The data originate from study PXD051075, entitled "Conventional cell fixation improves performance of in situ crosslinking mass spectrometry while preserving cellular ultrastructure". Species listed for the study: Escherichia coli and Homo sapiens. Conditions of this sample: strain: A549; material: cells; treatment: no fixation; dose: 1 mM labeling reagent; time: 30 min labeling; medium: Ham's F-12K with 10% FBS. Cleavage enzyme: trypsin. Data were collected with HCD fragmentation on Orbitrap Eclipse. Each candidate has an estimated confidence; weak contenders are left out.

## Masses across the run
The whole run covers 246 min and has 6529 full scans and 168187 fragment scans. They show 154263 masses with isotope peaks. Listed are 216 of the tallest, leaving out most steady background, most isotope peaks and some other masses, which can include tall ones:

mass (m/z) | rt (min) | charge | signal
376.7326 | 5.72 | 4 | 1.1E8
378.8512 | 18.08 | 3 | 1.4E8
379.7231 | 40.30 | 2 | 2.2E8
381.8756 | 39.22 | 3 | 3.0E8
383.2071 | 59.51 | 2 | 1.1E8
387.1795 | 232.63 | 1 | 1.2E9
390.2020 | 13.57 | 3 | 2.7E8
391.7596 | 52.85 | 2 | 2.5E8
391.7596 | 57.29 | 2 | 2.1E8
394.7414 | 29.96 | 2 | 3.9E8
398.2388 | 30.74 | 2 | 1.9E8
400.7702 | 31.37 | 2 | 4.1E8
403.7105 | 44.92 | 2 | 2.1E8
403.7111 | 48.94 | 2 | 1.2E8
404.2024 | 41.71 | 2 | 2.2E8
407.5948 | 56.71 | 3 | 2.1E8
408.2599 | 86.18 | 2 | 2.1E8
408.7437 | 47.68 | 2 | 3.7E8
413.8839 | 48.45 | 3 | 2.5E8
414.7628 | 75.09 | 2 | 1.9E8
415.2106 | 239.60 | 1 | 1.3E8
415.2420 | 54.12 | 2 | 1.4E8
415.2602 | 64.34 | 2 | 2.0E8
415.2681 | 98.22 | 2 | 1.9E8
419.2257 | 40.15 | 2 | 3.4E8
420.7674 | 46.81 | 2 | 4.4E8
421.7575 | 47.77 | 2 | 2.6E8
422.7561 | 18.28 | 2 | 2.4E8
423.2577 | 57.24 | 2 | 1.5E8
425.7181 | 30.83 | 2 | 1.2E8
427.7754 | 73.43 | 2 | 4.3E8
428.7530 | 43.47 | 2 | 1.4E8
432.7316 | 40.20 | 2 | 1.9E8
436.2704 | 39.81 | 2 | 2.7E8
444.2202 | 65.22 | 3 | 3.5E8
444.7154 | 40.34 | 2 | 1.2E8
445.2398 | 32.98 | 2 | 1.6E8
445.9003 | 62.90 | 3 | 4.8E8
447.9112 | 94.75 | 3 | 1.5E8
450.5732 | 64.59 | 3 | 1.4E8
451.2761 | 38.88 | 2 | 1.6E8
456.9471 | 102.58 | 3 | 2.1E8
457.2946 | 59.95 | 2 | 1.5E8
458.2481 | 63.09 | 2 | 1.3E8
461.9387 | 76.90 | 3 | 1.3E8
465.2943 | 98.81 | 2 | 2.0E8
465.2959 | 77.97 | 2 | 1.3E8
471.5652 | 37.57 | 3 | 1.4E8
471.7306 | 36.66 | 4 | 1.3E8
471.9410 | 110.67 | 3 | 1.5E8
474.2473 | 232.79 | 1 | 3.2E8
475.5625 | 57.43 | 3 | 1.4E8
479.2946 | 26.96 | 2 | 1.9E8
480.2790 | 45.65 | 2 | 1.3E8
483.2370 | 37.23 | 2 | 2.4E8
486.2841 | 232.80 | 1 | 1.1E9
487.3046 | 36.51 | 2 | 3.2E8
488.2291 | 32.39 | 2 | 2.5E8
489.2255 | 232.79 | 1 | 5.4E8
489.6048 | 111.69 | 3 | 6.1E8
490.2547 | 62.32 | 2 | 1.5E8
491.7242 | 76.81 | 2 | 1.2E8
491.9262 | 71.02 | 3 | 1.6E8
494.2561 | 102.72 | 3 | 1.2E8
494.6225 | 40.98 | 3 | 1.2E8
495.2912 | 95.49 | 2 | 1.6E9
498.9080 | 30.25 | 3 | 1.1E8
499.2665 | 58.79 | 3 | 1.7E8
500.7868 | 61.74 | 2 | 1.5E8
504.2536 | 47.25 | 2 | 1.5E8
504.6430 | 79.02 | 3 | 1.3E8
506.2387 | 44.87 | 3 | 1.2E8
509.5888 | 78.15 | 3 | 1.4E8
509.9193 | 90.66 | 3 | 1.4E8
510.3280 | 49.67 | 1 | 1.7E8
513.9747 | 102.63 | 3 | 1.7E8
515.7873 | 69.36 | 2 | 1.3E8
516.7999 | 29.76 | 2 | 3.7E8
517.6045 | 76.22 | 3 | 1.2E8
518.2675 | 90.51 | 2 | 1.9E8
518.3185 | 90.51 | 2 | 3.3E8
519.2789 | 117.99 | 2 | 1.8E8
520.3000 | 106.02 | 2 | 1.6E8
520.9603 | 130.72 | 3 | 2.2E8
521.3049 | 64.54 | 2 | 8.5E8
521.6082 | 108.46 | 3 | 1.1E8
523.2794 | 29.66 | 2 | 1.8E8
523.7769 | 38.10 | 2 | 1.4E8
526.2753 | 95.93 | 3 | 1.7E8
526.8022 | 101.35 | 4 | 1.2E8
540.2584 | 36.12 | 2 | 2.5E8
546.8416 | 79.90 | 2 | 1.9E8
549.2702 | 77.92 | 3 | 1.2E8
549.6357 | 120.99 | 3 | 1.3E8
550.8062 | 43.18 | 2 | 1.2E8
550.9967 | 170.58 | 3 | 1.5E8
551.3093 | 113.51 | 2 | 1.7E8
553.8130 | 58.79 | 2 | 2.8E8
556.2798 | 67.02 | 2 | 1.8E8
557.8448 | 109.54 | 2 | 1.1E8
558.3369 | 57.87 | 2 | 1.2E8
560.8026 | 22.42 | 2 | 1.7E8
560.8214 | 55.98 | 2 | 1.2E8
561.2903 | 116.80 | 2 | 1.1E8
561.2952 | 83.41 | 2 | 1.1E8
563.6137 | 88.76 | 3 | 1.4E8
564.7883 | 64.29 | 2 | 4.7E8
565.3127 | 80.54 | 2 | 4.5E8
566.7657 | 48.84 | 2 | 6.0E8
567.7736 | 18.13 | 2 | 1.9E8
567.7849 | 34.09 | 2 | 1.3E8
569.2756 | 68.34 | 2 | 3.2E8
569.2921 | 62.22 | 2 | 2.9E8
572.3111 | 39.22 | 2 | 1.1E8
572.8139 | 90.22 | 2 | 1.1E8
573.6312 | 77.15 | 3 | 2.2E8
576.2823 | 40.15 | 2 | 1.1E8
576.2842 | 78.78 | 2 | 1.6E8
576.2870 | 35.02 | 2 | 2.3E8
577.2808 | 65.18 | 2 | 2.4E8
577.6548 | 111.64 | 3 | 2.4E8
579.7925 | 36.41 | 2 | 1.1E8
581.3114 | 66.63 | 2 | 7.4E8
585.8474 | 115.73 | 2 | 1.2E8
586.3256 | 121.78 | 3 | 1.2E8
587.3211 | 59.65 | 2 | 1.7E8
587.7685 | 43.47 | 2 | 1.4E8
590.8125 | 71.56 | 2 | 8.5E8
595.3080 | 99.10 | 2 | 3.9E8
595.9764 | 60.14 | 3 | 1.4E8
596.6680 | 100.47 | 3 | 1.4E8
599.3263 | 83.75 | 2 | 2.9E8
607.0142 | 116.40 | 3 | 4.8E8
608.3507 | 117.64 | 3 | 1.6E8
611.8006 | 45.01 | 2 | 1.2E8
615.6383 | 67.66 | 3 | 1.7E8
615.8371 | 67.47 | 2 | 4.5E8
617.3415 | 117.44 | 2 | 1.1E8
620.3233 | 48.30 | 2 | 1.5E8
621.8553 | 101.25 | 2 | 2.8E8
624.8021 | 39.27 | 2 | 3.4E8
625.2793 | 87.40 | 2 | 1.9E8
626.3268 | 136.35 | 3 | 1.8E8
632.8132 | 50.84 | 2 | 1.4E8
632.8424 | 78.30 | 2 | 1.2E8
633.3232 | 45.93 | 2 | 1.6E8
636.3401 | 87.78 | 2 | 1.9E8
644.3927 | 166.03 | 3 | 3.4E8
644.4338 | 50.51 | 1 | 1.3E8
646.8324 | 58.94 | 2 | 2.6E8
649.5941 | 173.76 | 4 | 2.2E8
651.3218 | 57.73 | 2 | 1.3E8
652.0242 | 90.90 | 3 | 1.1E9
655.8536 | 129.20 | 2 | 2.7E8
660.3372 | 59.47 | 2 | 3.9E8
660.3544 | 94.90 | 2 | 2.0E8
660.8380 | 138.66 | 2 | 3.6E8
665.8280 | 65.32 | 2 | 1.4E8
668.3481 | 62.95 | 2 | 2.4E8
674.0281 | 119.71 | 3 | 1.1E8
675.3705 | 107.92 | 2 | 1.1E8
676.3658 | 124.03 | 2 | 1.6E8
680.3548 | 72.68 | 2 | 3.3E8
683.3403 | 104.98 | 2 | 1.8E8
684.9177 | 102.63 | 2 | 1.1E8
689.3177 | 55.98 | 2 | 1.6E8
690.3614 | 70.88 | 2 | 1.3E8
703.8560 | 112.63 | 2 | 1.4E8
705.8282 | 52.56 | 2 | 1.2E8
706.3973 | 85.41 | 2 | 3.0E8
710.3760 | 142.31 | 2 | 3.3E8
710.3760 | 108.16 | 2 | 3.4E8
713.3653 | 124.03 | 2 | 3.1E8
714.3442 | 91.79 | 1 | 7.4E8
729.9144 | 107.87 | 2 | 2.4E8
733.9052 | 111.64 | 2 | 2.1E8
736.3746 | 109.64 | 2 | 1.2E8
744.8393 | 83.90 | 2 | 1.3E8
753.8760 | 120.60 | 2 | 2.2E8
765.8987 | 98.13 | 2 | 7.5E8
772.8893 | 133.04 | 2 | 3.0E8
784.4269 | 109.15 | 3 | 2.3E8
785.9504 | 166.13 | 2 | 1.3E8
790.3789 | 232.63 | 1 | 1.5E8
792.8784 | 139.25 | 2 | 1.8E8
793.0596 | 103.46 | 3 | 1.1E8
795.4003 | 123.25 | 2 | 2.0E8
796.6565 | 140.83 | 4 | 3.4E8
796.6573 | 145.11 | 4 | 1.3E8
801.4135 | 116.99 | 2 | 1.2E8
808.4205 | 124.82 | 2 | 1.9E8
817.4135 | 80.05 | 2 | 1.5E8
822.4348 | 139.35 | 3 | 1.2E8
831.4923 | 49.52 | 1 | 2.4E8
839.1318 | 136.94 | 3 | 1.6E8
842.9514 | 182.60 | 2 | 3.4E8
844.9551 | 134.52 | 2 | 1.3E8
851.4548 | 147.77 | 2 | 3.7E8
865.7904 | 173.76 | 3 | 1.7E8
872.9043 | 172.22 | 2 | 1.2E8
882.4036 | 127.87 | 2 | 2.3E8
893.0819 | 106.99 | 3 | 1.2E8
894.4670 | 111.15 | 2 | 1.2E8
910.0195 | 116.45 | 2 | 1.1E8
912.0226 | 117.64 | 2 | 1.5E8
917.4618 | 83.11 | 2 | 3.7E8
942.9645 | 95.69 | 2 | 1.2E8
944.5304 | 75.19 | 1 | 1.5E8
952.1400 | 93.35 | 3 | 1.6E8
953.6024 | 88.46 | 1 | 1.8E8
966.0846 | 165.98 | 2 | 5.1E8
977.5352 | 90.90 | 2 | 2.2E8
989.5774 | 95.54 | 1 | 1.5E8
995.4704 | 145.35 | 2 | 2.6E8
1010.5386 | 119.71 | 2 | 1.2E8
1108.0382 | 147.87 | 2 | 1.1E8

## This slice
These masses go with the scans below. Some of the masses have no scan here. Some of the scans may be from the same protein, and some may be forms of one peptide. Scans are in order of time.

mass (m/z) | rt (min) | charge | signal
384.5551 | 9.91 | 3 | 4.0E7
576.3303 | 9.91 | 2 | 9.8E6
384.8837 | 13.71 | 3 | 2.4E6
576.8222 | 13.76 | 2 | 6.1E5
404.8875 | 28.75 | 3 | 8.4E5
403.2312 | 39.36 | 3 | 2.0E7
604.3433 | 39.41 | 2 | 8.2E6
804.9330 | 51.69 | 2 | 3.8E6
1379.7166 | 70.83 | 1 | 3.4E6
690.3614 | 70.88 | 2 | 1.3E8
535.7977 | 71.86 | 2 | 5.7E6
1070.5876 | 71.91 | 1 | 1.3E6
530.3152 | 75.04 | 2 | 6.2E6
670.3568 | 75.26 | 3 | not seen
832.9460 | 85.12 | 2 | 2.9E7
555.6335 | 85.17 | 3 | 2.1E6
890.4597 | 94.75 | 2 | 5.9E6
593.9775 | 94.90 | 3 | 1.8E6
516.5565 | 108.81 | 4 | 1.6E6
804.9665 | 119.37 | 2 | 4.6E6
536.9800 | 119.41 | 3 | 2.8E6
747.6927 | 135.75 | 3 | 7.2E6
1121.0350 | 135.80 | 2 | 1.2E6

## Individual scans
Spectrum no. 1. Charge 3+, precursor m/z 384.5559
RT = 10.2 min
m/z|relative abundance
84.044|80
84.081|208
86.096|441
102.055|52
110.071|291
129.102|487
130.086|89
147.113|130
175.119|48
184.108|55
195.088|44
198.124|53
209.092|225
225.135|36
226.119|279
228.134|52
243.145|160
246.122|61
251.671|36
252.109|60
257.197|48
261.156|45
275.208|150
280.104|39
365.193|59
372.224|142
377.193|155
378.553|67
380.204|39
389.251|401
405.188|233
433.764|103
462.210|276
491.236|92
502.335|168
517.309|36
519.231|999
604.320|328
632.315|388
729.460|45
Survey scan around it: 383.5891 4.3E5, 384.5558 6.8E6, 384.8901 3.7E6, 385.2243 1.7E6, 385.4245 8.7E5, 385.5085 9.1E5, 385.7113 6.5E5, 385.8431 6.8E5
Call: EGVHGGLINKK
P(correct): 99%
Source protein: Profilin-1 (PFN1, P07737)
Peaks accounted for: 519.231 is b6-H2O, 129.102 is y1-H2O, 86.096 is imm(L/I), 389.251 is y3, 632.315 is b7-H2O, 110.071 is imm(H), 462.210 is b5-H2O, 405.188 is b4-H2O, 84.081 is imm(K-NH3), 502.335 is y4, 243.145 is internal-NK, 275.208 is y2, 372.224 is y3-NH3, 147.113 is y1, 433.764 is y8²⁺, 130.086 is y1-NH3, 84.044 is imm(E-H2O), 378.553 is precursor-H2O³⁺, 252.109 is internal-HGG, 365.193 is internal-HGGL, 102.055 is a1, 228.134 is internal-IN, 257.197 is y2-H2O, 729.460 is y7, 195.088 is internal-HG, 251.671 is y4²⁺

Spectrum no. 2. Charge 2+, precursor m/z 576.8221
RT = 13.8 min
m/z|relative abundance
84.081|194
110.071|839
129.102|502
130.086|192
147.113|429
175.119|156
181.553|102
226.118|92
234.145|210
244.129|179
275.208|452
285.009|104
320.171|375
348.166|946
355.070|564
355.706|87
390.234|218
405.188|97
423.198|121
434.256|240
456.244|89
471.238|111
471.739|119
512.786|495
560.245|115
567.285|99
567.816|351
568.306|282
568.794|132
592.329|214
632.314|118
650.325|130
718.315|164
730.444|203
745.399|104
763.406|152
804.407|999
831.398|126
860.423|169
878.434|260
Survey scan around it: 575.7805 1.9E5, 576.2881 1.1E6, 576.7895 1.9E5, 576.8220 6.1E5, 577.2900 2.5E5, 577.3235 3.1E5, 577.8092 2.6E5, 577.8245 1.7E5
Compared with scan 1, the neutral mass is about 0.98 Da heavier. The peaks in common include scan 1's y1 and y2. Shifted by that mass, divided by the ion's charge: scan 1's y3 to 390.234, y7 to 730.444, y8²⁺ to 434.256.
Call: EGVHGGLIN(+0.98)KK
P(correct): 99%
Source protein: Profilin-1 (PFN1, P07737)
Peaks accounted for: 110.071 is imm(H), 129.102 is y1-H2O, 275.208 is y2, 147.113 is y1, 567.816 is precursor-H2O²⁺, 568.306 is precursor-NH3²⁺, 878.434 is b9, 434.256 is y8²⁺, 390.234 is y3, 730.444 is y7, 84.081 is imm(K-NH3), 130.086 is y1-NH3, 244.129 is internal-N(+0.98)K, 860.423 is b9-H2O, 763.406 is b8, 650.325 is b7, 423.198 is b4, 632.314 is b7-H2O, 745.399 is b8-H2O, 405.188 is b4-H2O

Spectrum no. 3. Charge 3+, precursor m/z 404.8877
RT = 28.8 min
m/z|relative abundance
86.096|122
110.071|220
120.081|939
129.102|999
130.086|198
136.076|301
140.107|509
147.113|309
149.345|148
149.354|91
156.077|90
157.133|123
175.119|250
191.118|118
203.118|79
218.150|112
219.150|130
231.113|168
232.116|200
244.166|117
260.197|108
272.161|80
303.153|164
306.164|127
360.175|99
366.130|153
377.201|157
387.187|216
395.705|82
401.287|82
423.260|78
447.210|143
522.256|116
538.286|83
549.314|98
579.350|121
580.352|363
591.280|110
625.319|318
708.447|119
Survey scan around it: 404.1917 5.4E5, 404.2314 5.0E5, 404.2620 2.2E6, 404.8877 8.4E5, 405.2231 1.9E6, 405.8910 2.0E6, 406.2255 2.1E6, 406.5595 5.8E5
Call: ALK(+56.03)ASAPAPGHH
P(correct): 30%
Source protein: ATP synthase F(0) complex subunit j, mitochondrial (ATP5MJ, P56378), if the peptide is right
Peaks accounted for: 580.352 is b6-H2O, 110.071 is imm(H), 387.187 is y8²⁺, 447.210 is y4, 157.133 is a2, 86.096 is imm(L/I), 156.077 is y1, 423.260 is b4-NH3

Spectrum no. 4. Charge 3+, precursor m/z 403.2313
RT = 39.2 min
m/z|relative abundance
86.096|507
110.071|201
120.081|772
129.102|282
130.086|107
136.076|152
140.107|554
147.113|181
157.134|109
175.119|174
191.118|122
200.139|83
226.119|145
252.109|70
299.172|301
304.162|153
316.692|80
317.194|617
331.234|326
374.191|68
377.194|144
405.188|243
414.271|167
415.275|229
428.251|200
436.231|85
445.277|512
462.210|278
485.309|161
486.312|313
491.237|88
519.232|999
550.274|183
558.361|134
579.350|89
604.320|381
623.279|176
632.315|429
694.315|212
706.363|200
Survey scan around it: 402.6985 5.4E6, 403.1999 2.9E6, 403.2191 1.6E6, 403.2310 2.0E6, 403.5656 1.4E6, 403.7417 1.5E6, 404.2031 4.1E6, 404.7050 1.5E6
Call: EGVHGGLINK(+56.03)K
P(correct): 40%
Source protein: Profilin-1 (PFN1, P07737), if the peptide is right
Peaks accounted for: 519.232 is b6-H2O, 445.277 is y3, 86.096 is imm(L/I), 632.315 is b7-H2O, 331.234 is y2, 299.172 is internal-NK(+56.03), 129.102 is y1-H2O, 462.210 is b5-H2O, 405.188 is b4-H2O, 110.071 is imm(H), 428.251 is y3-NH3, 147.113 is y1, 558.361 is y4, 130.086 is y1-NH3, 252.109 is internal-HGG

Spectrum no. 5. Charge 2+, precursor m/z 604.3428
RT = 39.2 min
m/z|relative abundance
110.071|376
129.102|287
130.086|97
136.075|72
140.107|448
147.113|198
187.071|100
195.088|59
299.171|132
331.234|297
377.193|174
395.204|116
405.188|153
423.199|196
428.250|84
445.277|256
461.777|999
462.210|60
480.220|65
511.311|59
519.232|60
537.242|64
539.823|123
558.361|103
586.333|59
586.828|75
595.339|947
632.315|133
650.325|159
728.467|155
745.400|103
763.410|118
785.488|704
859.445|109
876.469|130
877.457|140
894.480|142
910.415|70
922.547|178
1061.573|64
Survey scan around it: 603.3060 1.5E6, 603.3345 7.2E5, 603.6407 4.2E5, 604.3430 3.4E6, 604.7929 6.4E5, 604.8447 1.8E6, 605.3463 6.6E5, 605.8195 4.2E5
Compared with scan 1, this peptide measures about 56.03 Da heavier. Shared peaks include that scan's y1. Moved by the same mass, divided by the ion's charge: that scan's y2 to 331.234, y3 to 445.277, y4 to 558.361, y7 to 785.488, y8²⁺ to 461.777.
Call: EGVHGGLINK(+56.03)K
P(correct): 90%
Source protein: Profilin-1 (PFN1, P07737)
Peaks accounted for: 461.777 is y8²⁺, 595.339 is precursor-H2O²⁺, 785.488 is y7, 110.071 is imm(H), 331.234 is y2, 129.102 is y1-H2O, 445.277 is y3, 147.113 is y1, 423.199 is b4, 922.547 is y8, 650.325 is b7, 728.467 is y6, 405.188 is b4-H2O, 877.457 is b9, 632.315 is b7-H2O, 299.171 is internal-NK(+56.03), 539.823 is y10²⁺, 763.410 is b8, 395.204 is a4, 859.445 is b9-H2O, 745.400 is b8-H2O, 558.361 is y4, 187.071 is b2, 130.086 is y1-NH3, 428.250 is y3-NH3, 480.220 is b5, 537.242 is b6, 1061.573 is b10, 462.210 is b5-H2O, 519.232 is b6-H2O, 195.088 is internal-HG, 511.311 is y9²⁺

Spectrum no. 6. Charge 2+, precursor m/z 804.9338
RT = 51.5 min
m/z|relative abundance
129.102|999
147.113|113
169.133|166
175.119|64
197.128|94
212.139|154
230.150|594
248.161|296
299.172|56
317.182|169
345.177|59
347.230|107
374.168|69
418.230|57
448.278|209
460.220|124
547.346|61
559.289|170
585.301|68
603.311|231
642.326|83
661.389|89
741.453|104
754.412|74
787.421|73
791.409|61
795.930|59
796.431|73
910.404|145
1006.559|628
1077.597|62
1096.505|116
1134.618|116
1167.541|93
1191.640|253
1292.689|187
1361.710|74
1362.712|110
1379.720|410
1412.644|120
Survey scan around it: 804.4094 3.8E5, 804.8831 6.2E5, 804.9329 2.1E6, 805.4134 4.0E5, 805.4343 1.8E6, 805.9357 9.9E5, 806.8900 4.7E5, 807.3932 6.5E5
Call: TKSTGGAPTFNVTVTK
P(correct): 99%
Source protein: Profilin-1 (PFN1, P07737)
Peaks accounted for: 129.102 is y1-H2O, 1006.559 is y9, 230.150 is b2, 1379.720 is y14, 248.161 is y2, 1191.640 is y12, 603.311 is b7, 448.278 is y4, 1292.689 is y13, 559.289 is internal-PTFNV, 317.182 is b3, 212.139 is b2-H2O, 460.220 is internal-PTFN, 1134.618 is y11, 147.113 is y1, 1362.712 is b14 M+1, 347.230 is y3, 661.389 is y6, 1361.710 is b14, 754.412 is y15²⁺, 796.431 is precursor-H2O²⁺ M+1, 585.301 is b7-H2O, 1077.597 is y10, 547.346 is y5, 795.930 is precursor-H2O²⁺, 418.230 is b4, 299.172 is b3-H2O

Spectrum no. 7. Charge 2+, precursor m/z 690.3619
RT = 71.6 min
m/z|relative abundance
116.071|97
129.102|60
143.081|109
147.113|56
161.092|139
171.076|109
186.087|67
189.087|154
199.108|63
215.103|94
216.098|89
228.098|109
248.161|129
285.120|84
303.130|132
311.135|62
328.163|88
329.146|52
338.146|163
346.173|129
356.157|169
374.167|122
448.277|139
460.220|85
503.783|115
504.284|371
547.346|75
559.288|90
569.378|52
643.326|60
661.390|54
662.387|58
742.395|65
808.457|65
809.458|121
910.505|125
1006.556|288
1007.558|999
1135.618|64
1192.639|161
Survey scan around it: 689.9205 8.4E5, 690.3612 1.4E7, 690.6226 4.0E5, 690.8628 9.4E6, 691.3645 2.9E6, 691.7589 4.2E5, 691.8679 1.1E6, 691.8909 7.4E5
Relative to scan 6, the neutral mass is about 229.14 Da lighter. Shared peaks include that scan's y1, y2, y4, y5, y6 and y9. Shifted by that mass: that scan's b4 to 189.087 (b2 here), b7 to 374.167 (b5 here).
Call: STGGAPTFNVTVTK
P(correct): 99%
Source protein: Profilin-1 (PFN1, P07737)
Peaks accounted for: 1006.556 is y9, 356.157 is b5-H2O, 189.087 is b2, 161.092 is a2, 448.277 is y4, 303.130 is b4, 346.173 is a5, 248.161 is y2, 374.167 is b5, 503.783 is y9²⁺, 228.098 is b3-H2O, 171.076 is b2-H2O, 559.288 is internal-PTFNV, 216.098 is internal-TGG, 460.220 is internal-PTFN, 285.120 is b4-H2O, 547.346 is y5, 186.087 is internal-GGA, 808.457 is y7, 129.102 is y1-H2O, 147.113 is y1, 661.390 is y6

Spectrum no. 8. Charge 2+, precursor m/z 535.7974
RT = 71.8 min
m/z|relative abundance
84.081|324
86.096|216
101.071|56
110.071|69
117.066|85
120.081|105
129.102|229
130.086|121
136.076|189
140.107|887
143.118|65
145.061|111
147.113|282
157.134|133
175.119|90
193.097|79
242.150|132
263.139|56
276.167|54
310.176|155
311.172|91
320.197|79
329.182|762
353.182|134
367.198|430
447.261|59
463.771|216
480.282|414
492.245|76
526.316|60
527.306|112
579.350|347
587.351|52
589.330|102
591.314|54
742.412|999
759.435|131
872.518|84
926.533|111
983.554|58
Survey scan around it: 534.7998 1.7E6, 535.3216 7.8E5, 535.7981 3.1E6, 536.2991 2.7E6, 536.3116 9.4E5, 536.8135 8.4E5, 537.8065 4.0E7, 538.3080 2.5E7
Call: SGK(+56.03)YVLGYK
P(correct): 90%
Source protein: Large ribosomal subunit protein eL30 (RPL30, P62888)
Peaks accounted for: 742.412 is y6, 329.182 is b3, 367.198 is y3, 480.282 is y4, 579.350 is y5, 84.081 is imm(K-NH3), 147.113 is y1, 129.102 is y1-H2O, 463.771 is y7²⁺, 86.096 is imm(L/I), 136.076 is imm(Y), 310.176 is y2, 242.150 is internal-GK(+56.03), 130.086 is y1-NH3, 145.061 is b2, 926.533 is y7, 311.172 is b3-H2O, 117.066 is a2, 492.245 is b4, 447.261 is internal-K(+56.03)YV, 983.554 is y8, 263.139 is internal-YV, 591.314 is b5

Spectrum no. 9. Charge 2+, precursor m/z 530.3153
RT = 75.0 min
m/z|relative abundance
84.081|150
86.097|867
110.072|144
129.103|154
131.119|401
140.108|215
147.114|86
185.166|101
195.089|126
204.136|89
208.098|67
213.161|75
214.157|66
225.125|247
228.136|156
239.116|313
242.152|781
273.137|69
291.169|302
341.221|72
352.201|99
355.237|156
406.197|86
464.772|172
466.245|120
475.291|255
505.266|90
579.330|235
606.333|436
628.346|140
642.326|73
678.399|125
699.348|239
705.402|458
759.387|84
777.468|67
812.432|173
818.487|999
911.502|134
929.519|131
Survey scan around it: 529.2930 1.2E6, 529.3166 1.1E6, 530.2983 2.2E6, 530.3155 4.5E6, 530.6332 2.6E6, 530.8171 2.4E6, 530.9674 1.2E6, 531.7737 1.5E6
Call: LQLVMK(+56.03)SGK
P(correct): 90%
Source protein: Large ribosomal subunit protein eL30 (RPL30, P62888)
Peaks accounted for: 818.487 is y7, 86.097 is imm(L/I), 242.152 is b2, 705.402 is y6, 606.333 is y5, 291.169 is y3, 475.291 is y4, 225.125 is b2-NH3, 464.772 is y8-H2O²⁺, 355.237 is b3, 129.103 is y1-H2O, 84.081 is imm(K-NH3), 929.519 is y8-NH3, 185.166 is internal-LV-CO, 204.136 is y2, 147.114 is y1, 213.161 is internal-LV, 341.221 is internal-QLV, 214.157 is a2

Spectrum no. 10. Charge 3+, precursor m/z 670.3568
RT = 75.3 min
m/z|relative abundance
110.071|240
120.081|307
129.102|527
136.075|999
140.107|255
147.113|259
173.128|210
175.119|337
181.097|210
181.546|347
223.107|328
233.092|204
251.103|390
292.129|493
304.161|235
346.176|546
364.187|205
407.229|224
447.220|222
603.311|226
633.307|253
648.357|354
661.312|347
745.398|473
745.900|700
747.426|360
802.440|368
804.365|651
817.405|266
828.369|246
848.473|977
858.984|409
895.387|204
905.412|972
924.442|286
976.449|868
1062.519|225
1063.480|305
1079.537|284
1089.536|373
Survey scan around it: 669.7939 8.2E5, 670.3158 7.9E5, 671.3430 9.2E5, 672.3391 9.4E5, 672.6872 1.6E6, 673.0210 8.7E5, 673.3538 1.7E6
Call: TKSTGGAPTFNVTVTK(+56.03)TDK
P(correct): 40%
Source protein: Profilin-1 (PFN1, P07737), if the peptide is right
Peaks accounted for: 848.473 is y7, 129.102 is y1-H2O, 747.426 is y6, 648.357 is y5, 120.081 is imm(F), 147.113 is y1, 603.311 is b7, 1062.519 is b11

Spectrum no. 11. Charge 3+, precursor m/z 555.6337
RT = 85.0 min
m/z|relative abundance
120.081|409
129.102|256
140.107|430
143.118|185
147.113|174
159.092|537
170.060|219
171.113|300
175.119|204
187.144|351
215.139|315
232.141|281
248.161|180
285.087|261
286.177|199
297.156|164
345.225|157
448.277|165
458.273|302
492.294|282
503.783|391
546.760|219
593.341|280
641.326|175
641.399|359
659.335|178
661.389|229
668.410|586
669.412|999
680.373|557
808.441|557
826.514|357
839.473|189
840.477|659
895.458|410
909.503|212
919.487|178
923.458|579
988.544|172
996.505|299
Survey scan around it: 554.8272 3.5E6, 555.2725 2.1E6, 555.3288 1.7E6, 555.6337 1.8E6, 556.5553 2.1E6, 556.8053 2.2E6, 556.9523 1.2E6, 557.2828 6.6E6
Compared with scan 6, the neutral mass is about 56.03 Da heavier. Shared peaks include that scan's y1, y2, y4 and y6. Moved by the same mass: that scan's b2 to 286.177, b7 to 659.335.
Call: TK(+56.03)STGGAPTFNVTVTK
P(correct): 90%
Source protein: Profilin-1 (PFN1, P07737)
Peaks accounted for: 120.081 is imm(F), 503.783 is y9²⁺, 129.102 is y1-H2O, 661.389 is y6, 909.503 is y8, 286.177 is b2, 248.161 is y2, 659.335 is b7, 641.326 is b7-H2O, 147.113 is y1, 988.544 is y9-H2O, 448.277 is y4

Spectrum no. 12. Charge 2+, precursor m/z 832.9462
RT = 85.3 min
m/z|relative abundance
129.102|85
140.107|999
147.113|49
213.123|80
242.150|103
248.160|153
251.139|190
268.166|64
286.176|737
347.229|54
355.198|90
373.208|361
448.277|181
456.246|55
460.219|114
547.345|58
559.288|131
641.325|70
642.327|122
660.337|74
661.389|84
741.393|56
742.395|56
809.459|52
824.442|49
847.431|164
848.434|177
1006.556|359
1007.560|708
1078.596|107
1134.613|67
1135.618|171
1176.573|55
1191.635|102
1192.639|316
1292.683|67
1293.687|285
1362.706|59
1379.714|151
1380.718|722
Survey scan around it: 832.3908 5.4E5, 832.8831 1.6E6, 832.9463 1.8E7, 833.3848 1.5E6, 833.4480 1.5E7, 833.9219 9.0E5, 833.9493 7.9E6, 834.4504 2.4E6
The same neutral mass as scan 11, at another charge and at about the same time. Recurring here: scan 11's b2, y1, y2, y4 and y6.
Call: TK(+56.03)STGGAPTFNVTVTK
P(correct): 90%
Source protein: Profilin-1 (PFN1, P07737)
Peaks accounted for: 286.176 is b2, 373.208 is b3, 1006.556 is y9, 448.277 is y4, 248.160 is y2, 1379.714 is y14, 559.288 is internal-PTFNV, 460.219 is internal-PTFN, 1191.635 is y12, 355.198 is b3-H2O, 129.102 is y1-H2O, 661.389 is y6, 660.337 is internal-PTFNVT, 641.325 is b7-H2O, 1134.613 is y11, 1292.683 is y13, 268.166 is b2-H2O, 547.345 is y5, 456.246 is b4-H2O, 347.229 is y3, 147.113 is y1

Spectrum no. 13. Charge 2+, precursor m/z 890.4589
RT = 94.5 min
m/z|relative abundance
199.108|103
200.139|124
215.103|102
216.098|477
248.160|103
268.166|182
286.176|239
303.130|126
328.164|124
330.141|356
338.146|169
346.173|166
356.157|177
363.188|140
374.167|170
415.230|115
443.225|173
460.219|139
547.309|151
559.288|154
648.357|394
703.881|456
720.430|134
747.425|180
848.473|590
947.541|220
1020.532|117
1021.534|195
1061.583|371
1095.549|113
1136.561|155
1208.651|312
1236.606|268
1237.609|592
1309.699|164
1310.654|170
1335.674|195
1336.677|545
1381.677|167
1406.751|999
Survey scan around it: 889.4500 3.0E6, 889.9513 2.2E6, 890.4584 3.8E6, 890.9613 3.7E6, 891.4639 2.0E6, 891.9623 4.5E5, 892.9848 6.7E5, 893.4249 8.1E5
Compared with scan 7, this peptide measures about 400.19 Da heavier. The peaks in common include scan 7's b4 and b5. Shifted by that mass: scan 7's y1 to 547.309 (y4 here), y2 to 648.357 (y5 here), y4 to 848.473 (y7 here), y5 to 947.541 (y8 here), y6 to 1061.583 (y9 here).
Call: STGGAPTFNVTVTK(+56.03)TDK
P(correct): 90%
Source protein: Profilin-1 (PFN1, P07737)
Peaks accounted for: 1406.751 is y12, 848.473 is y7, 216.098 is internal-TGG, 703.881 is y12²⁺, 648.357 is y5, 1061.583 is y9, 1208.651 is y10, 286.176 is internal-TK(+56.03), 947.541 is y8, 268.166 is internal-TK(+56.03)-H2O, 747.425 is y6, 356.157 is b5-H2O, 374.167 is b5, 346.173 is a5, 1309.699 is y11, 559.288 is internal-PTFNV, 547.309 is y4, 363.188 is y3, 460.219 is internal-PTFN, 303.130 is b4, 199.108 is internal-PT

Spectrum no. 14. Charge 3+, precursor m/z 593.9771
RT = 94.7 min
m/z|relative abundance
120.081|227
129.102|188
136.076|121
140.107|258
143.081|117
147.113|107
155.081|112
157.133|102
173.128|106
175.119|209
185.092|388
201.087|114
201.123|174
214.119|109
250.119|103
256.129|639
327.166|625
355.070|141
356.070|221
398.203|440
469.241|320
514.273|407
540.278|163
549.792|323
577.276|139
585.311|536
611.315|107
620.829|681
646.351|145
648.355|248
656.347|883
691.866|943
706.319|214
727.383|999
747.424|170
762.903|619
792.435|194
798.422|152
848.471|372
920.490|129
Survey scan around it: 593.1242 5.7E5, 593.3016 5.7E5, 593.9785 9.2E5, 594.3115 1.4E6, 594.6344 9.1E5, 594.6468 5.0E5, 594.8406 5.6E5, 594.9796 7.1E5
Call: STGGAPTFNVTVTK(+56.03)TDK
P(correct): 35%
Source protein: Profilin-1 (PFN1, P07737), if the peptide is right
Peaks accounted for: 848.471 is y7, 648.355 is y5, 120.081 is imm(F), 129.102 is y1-H2O, 747.424 is y6, 646.351 is y11-H2O²⁺, 147.113 is y1

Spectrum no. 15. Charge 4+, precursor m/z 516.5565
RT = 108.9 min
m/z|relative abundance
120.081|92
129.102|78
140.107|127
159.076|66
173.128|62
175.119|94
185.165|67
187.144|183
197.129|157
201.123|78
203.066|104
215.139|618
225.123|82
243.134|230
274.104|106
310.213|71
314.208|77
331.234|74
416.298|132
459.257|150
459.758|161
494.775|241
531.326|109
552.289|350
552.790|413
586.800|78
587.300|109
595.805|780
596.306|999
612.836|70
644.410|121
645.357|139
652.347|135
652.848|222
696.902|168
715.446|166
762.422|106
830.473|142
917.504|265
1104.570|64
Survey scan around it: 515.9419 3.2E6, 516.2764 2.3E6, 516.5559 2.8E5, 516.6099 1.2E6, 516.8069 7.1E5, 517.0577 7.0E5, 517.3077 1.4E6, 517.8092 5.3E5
Call: TLVLLMGKEGVHGGLINK(+56.03)K
P(correct): 35%
Source protein: Profilin-1 (PFN1, P07737), if the peptide is right
Peaks accounted for: 215.139 is b2, 187.144 is a2, 696.902 is y13²⁺, 197.129 is b2-H2O, 762.422 is y14²⁺, 129.102 is y1-H2O, 314.208 is b3, 331.234 is y2

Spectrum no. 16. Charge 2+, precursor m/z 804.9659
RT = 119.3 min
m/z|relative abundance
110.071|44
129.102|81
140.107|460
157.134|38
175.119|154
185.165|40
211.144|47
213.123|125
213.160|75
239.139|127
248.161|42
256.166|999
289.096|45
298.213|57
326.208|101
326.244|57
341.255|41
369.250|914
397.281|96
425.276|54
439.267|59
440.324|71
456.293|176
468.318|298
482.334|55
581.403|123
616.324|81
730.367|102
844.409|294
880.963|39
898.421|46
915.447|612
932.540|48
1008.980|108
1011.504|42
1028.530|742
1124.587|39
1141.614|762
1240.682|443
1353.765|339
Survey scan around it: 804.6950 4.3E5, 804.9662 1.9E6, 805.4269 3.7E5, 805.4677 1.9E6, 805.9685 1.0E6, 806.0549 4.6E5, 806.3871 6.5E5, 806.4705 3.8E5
Call: AK(+56.03)LVILANNC(+57.02)PALR
P(correct): 90%
Source protein: Large ribosomal subunit protein eL30 (RPL30, P62888)
Peaks accounted for: 256.166 is b2, 369.250 is b3, 1141.614 is y10, 1028.530 is y9, 915.447 is y8, 1240.682 is y11, 1353.765 is y12, 468.318 is b4, 844.409 is y7, 456.293 is y4, 175.119 is y1, 239.139 is b2-NH3, 581.403 is b5, 730.367 is y6, 397.281 is internal-K(+56.03)LV, 616.324 is y5, 213.160 is internal-LV, 440.324 is a4, 439.267 is y4-NH3, 298.213 is internal-K(+56.03)L, 326.244 is internal-LVI, 898.421 is y8-NH3, 1011.504 is y9-NH3, 341.255 is a3, 185.165 is internal-LV-CO, 1124.587 is y10-NH3

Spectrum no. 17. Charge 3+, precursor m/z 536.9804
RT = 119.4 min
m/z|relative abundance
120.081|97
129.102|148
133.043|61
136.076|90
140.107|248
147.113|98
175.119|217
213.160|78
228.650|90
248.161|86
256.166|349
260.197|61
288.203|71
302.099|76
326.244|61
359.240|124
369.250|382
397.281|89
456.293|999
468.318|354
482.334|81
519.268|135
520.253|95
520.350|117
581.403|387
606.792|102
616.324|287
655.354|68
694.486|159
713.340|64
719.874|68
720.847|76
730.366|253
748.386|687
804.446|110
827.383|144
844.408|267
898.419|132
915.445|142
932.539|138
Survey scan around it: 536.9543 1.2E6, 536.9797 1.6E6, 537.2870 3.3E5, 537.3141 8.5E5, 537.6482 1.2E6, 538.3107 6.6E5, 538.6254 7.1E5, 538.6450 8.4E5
The same neutral mass as scan 16, in a different charge state and at about the same time. Shared peaks include that scan's b4, b5, y1, y4, y5, y6, y7 and y8.
Call: AK(+56.03)LVILANNC(+57.02)PALR
P(correct): 90%
Source protein: Large ribosomal subunit protein eL30 (RPL30, P62888)
Peaks accounted for: 456.293 is y4, 581.403 is b5, 369.250 is b3, 468.318 is b4, 256.166 is b2, 616.324 is y5, 844.408 is y7, 730.366 is y6, 175.119 is y1, 694.486 is b6, 827.383 is y7-NH3, 915.445 is y8, 898.419 is y8-NH3, 359.240 is y3, 228.650 is y4²⁺, 397.281 is internal-K(+56.03)LV, 213.160 is internal-LV, 288.203 is y2, 713.340 is y6-NH3, 133.043 is imm(C(cam)), 326.244 is internal-LVI

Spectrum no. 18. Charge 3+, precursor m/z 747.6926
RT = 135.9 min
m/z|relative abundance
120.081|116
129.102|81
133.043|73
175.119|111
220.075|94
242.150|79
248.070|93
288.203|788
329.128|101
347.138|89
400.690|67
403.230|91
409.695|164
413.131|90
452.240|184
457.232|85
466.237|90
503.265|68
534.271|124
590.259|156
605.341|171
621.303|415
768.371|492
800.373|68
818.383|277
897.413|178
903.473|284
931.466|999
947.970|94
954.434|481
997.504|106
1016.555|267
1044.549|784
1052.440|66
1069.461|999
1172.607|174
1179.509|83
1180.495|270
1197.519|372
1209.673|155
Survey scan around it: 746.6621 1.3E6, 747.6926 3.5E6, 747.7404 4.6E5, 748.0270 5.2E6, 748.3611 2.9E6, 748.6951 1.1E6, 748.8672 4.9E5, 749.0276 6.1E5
Call: C(+57.02)SVIRDSLLQDGEFSMDLR
P(correct): 99%
Source protein: Profilin-1 (PFN1, P07737)
Peaks accounted for: 931.466 is b8, 1069.461 is y9, 288.203 is y2, 1044.549 is b9, 768.371 is y6, 954.434 is y8, 621.303 is y5, 1197.519 is y10, 903.473 is a8, 818.383 is b7, 1180.495 is y10-NH3, 1016.555 is a9, 897.413 is y7, 1172.607 is b10, 409.695 is b7²⁺, 590.259 is y10-H2O²⁺, 534.271 is y4, 120.081 is imm(F), 175.119 is y1, 997.504 is y17²⁺, 329.128 is b3-H2O, 220.075 is a2, 947.970 is y16²⁺, 248.070 is b2, 403.230 is y3, 466.237 is b8²⁺, 347.138 is b3, 457.232 is b8-H2O²⁺, 1179.509 is y10-H2O, 242.150 is internal-LQ, 133.043 is a1, 800.373 is b7-H2O, 400.690 is b7-H2O²⁺, 1052.440 is y9-NH3

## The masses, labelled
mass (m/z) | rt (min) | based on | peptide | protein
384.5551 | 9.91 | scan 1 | EGVHGGLINKK | PFN1
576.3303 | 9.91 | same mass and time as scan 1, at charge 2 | EGVHGGLINKK | PFN1
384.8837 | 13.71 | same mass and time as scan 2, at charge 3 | EGVHGGLIN(+0.98)KK | PFN1
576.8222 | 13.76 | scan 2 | EGVHGGLIN(+0.98)KK | PFN1
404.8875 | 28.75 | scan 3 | ALK(+56.03)ASAPAPGHH (only a guess) | ATP5MJ, if the peptide is right
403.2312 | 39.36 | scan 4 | EGVHGGLINK(+56.03)K (only a guess) | PFN1, if the peptide is right
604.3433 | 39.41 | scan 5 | EGVHGGLINK(+56.03)K | PFN1
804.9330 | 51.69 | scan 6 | TKSTGGAPTFNVTVTK | PFN1
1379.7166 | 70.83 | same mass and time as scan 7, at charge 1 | STGGAPTFNVTVTK | PFN1
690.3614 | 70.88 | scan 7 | STGGAPTFNVTVTK | PFN1
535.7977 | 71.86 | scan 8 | SGK(+56.03)YVLGYK | RPL30
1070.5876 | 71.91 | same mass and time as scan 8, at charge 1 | SGK(+56.03)YVLGYK | RPL30
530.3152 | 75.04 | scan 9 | LQLVMK(+56.03)SGK | RPL30
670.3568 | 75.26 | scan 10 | TKSTGGAPTFNVTVTK(+56.03)TDK (only a guess) | PFN1, if the peptide is right
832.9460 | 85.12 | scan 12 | TK(+56.03)STGGAPTFNVTVTK | PFN1
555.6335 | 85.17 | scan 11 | TK(+56.03)STGGAPTFNVTVTK | PFN1
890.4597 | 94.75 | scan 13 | STGGAPTFNVTVTK(+56.03)TDK | PFN1
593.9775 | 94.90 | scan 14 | STGGAPTFNVTVTK(+56.03)TDK (only a guess) | PFN1, if the peptide is right
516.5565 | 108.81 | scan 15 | TLVLLMGKEGVHGGLINK(+56.03)K (only a guess) | PFN1, if the peptide is right
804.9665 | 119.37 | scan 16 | AK(+56.03)LVILANNC(+57.02)PALR | RPL30
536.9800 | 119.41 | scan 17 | AK(+56.03)LVILANNC(+57.02)PALR | RPL30
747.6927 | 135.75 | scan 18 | C(+57.02)SVIRDSLLQDGEFSMDLR | PFN1
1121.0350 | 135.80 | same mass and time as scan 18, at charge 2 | C(+57.02)SVIRDSLLQDGEFSMDLR | PFN1

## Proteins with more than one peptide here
- Scans 1, 2, 5, 6, 7, 11, 12, 13 and 18: 5 peptides of Profilin-1 (PFN1, P07737). These scans cover residues 71-108 and 117-127 of its 140 residues. Scans 4, 10, 14 and 15 may belong here too.
- Scans 8, 9, 16 and 17: 3 peptides of Large ribosomal subunit protein eL30 (RPL30, P62888). These scans cover residues 18-32 and 43-56 of its 115 residues.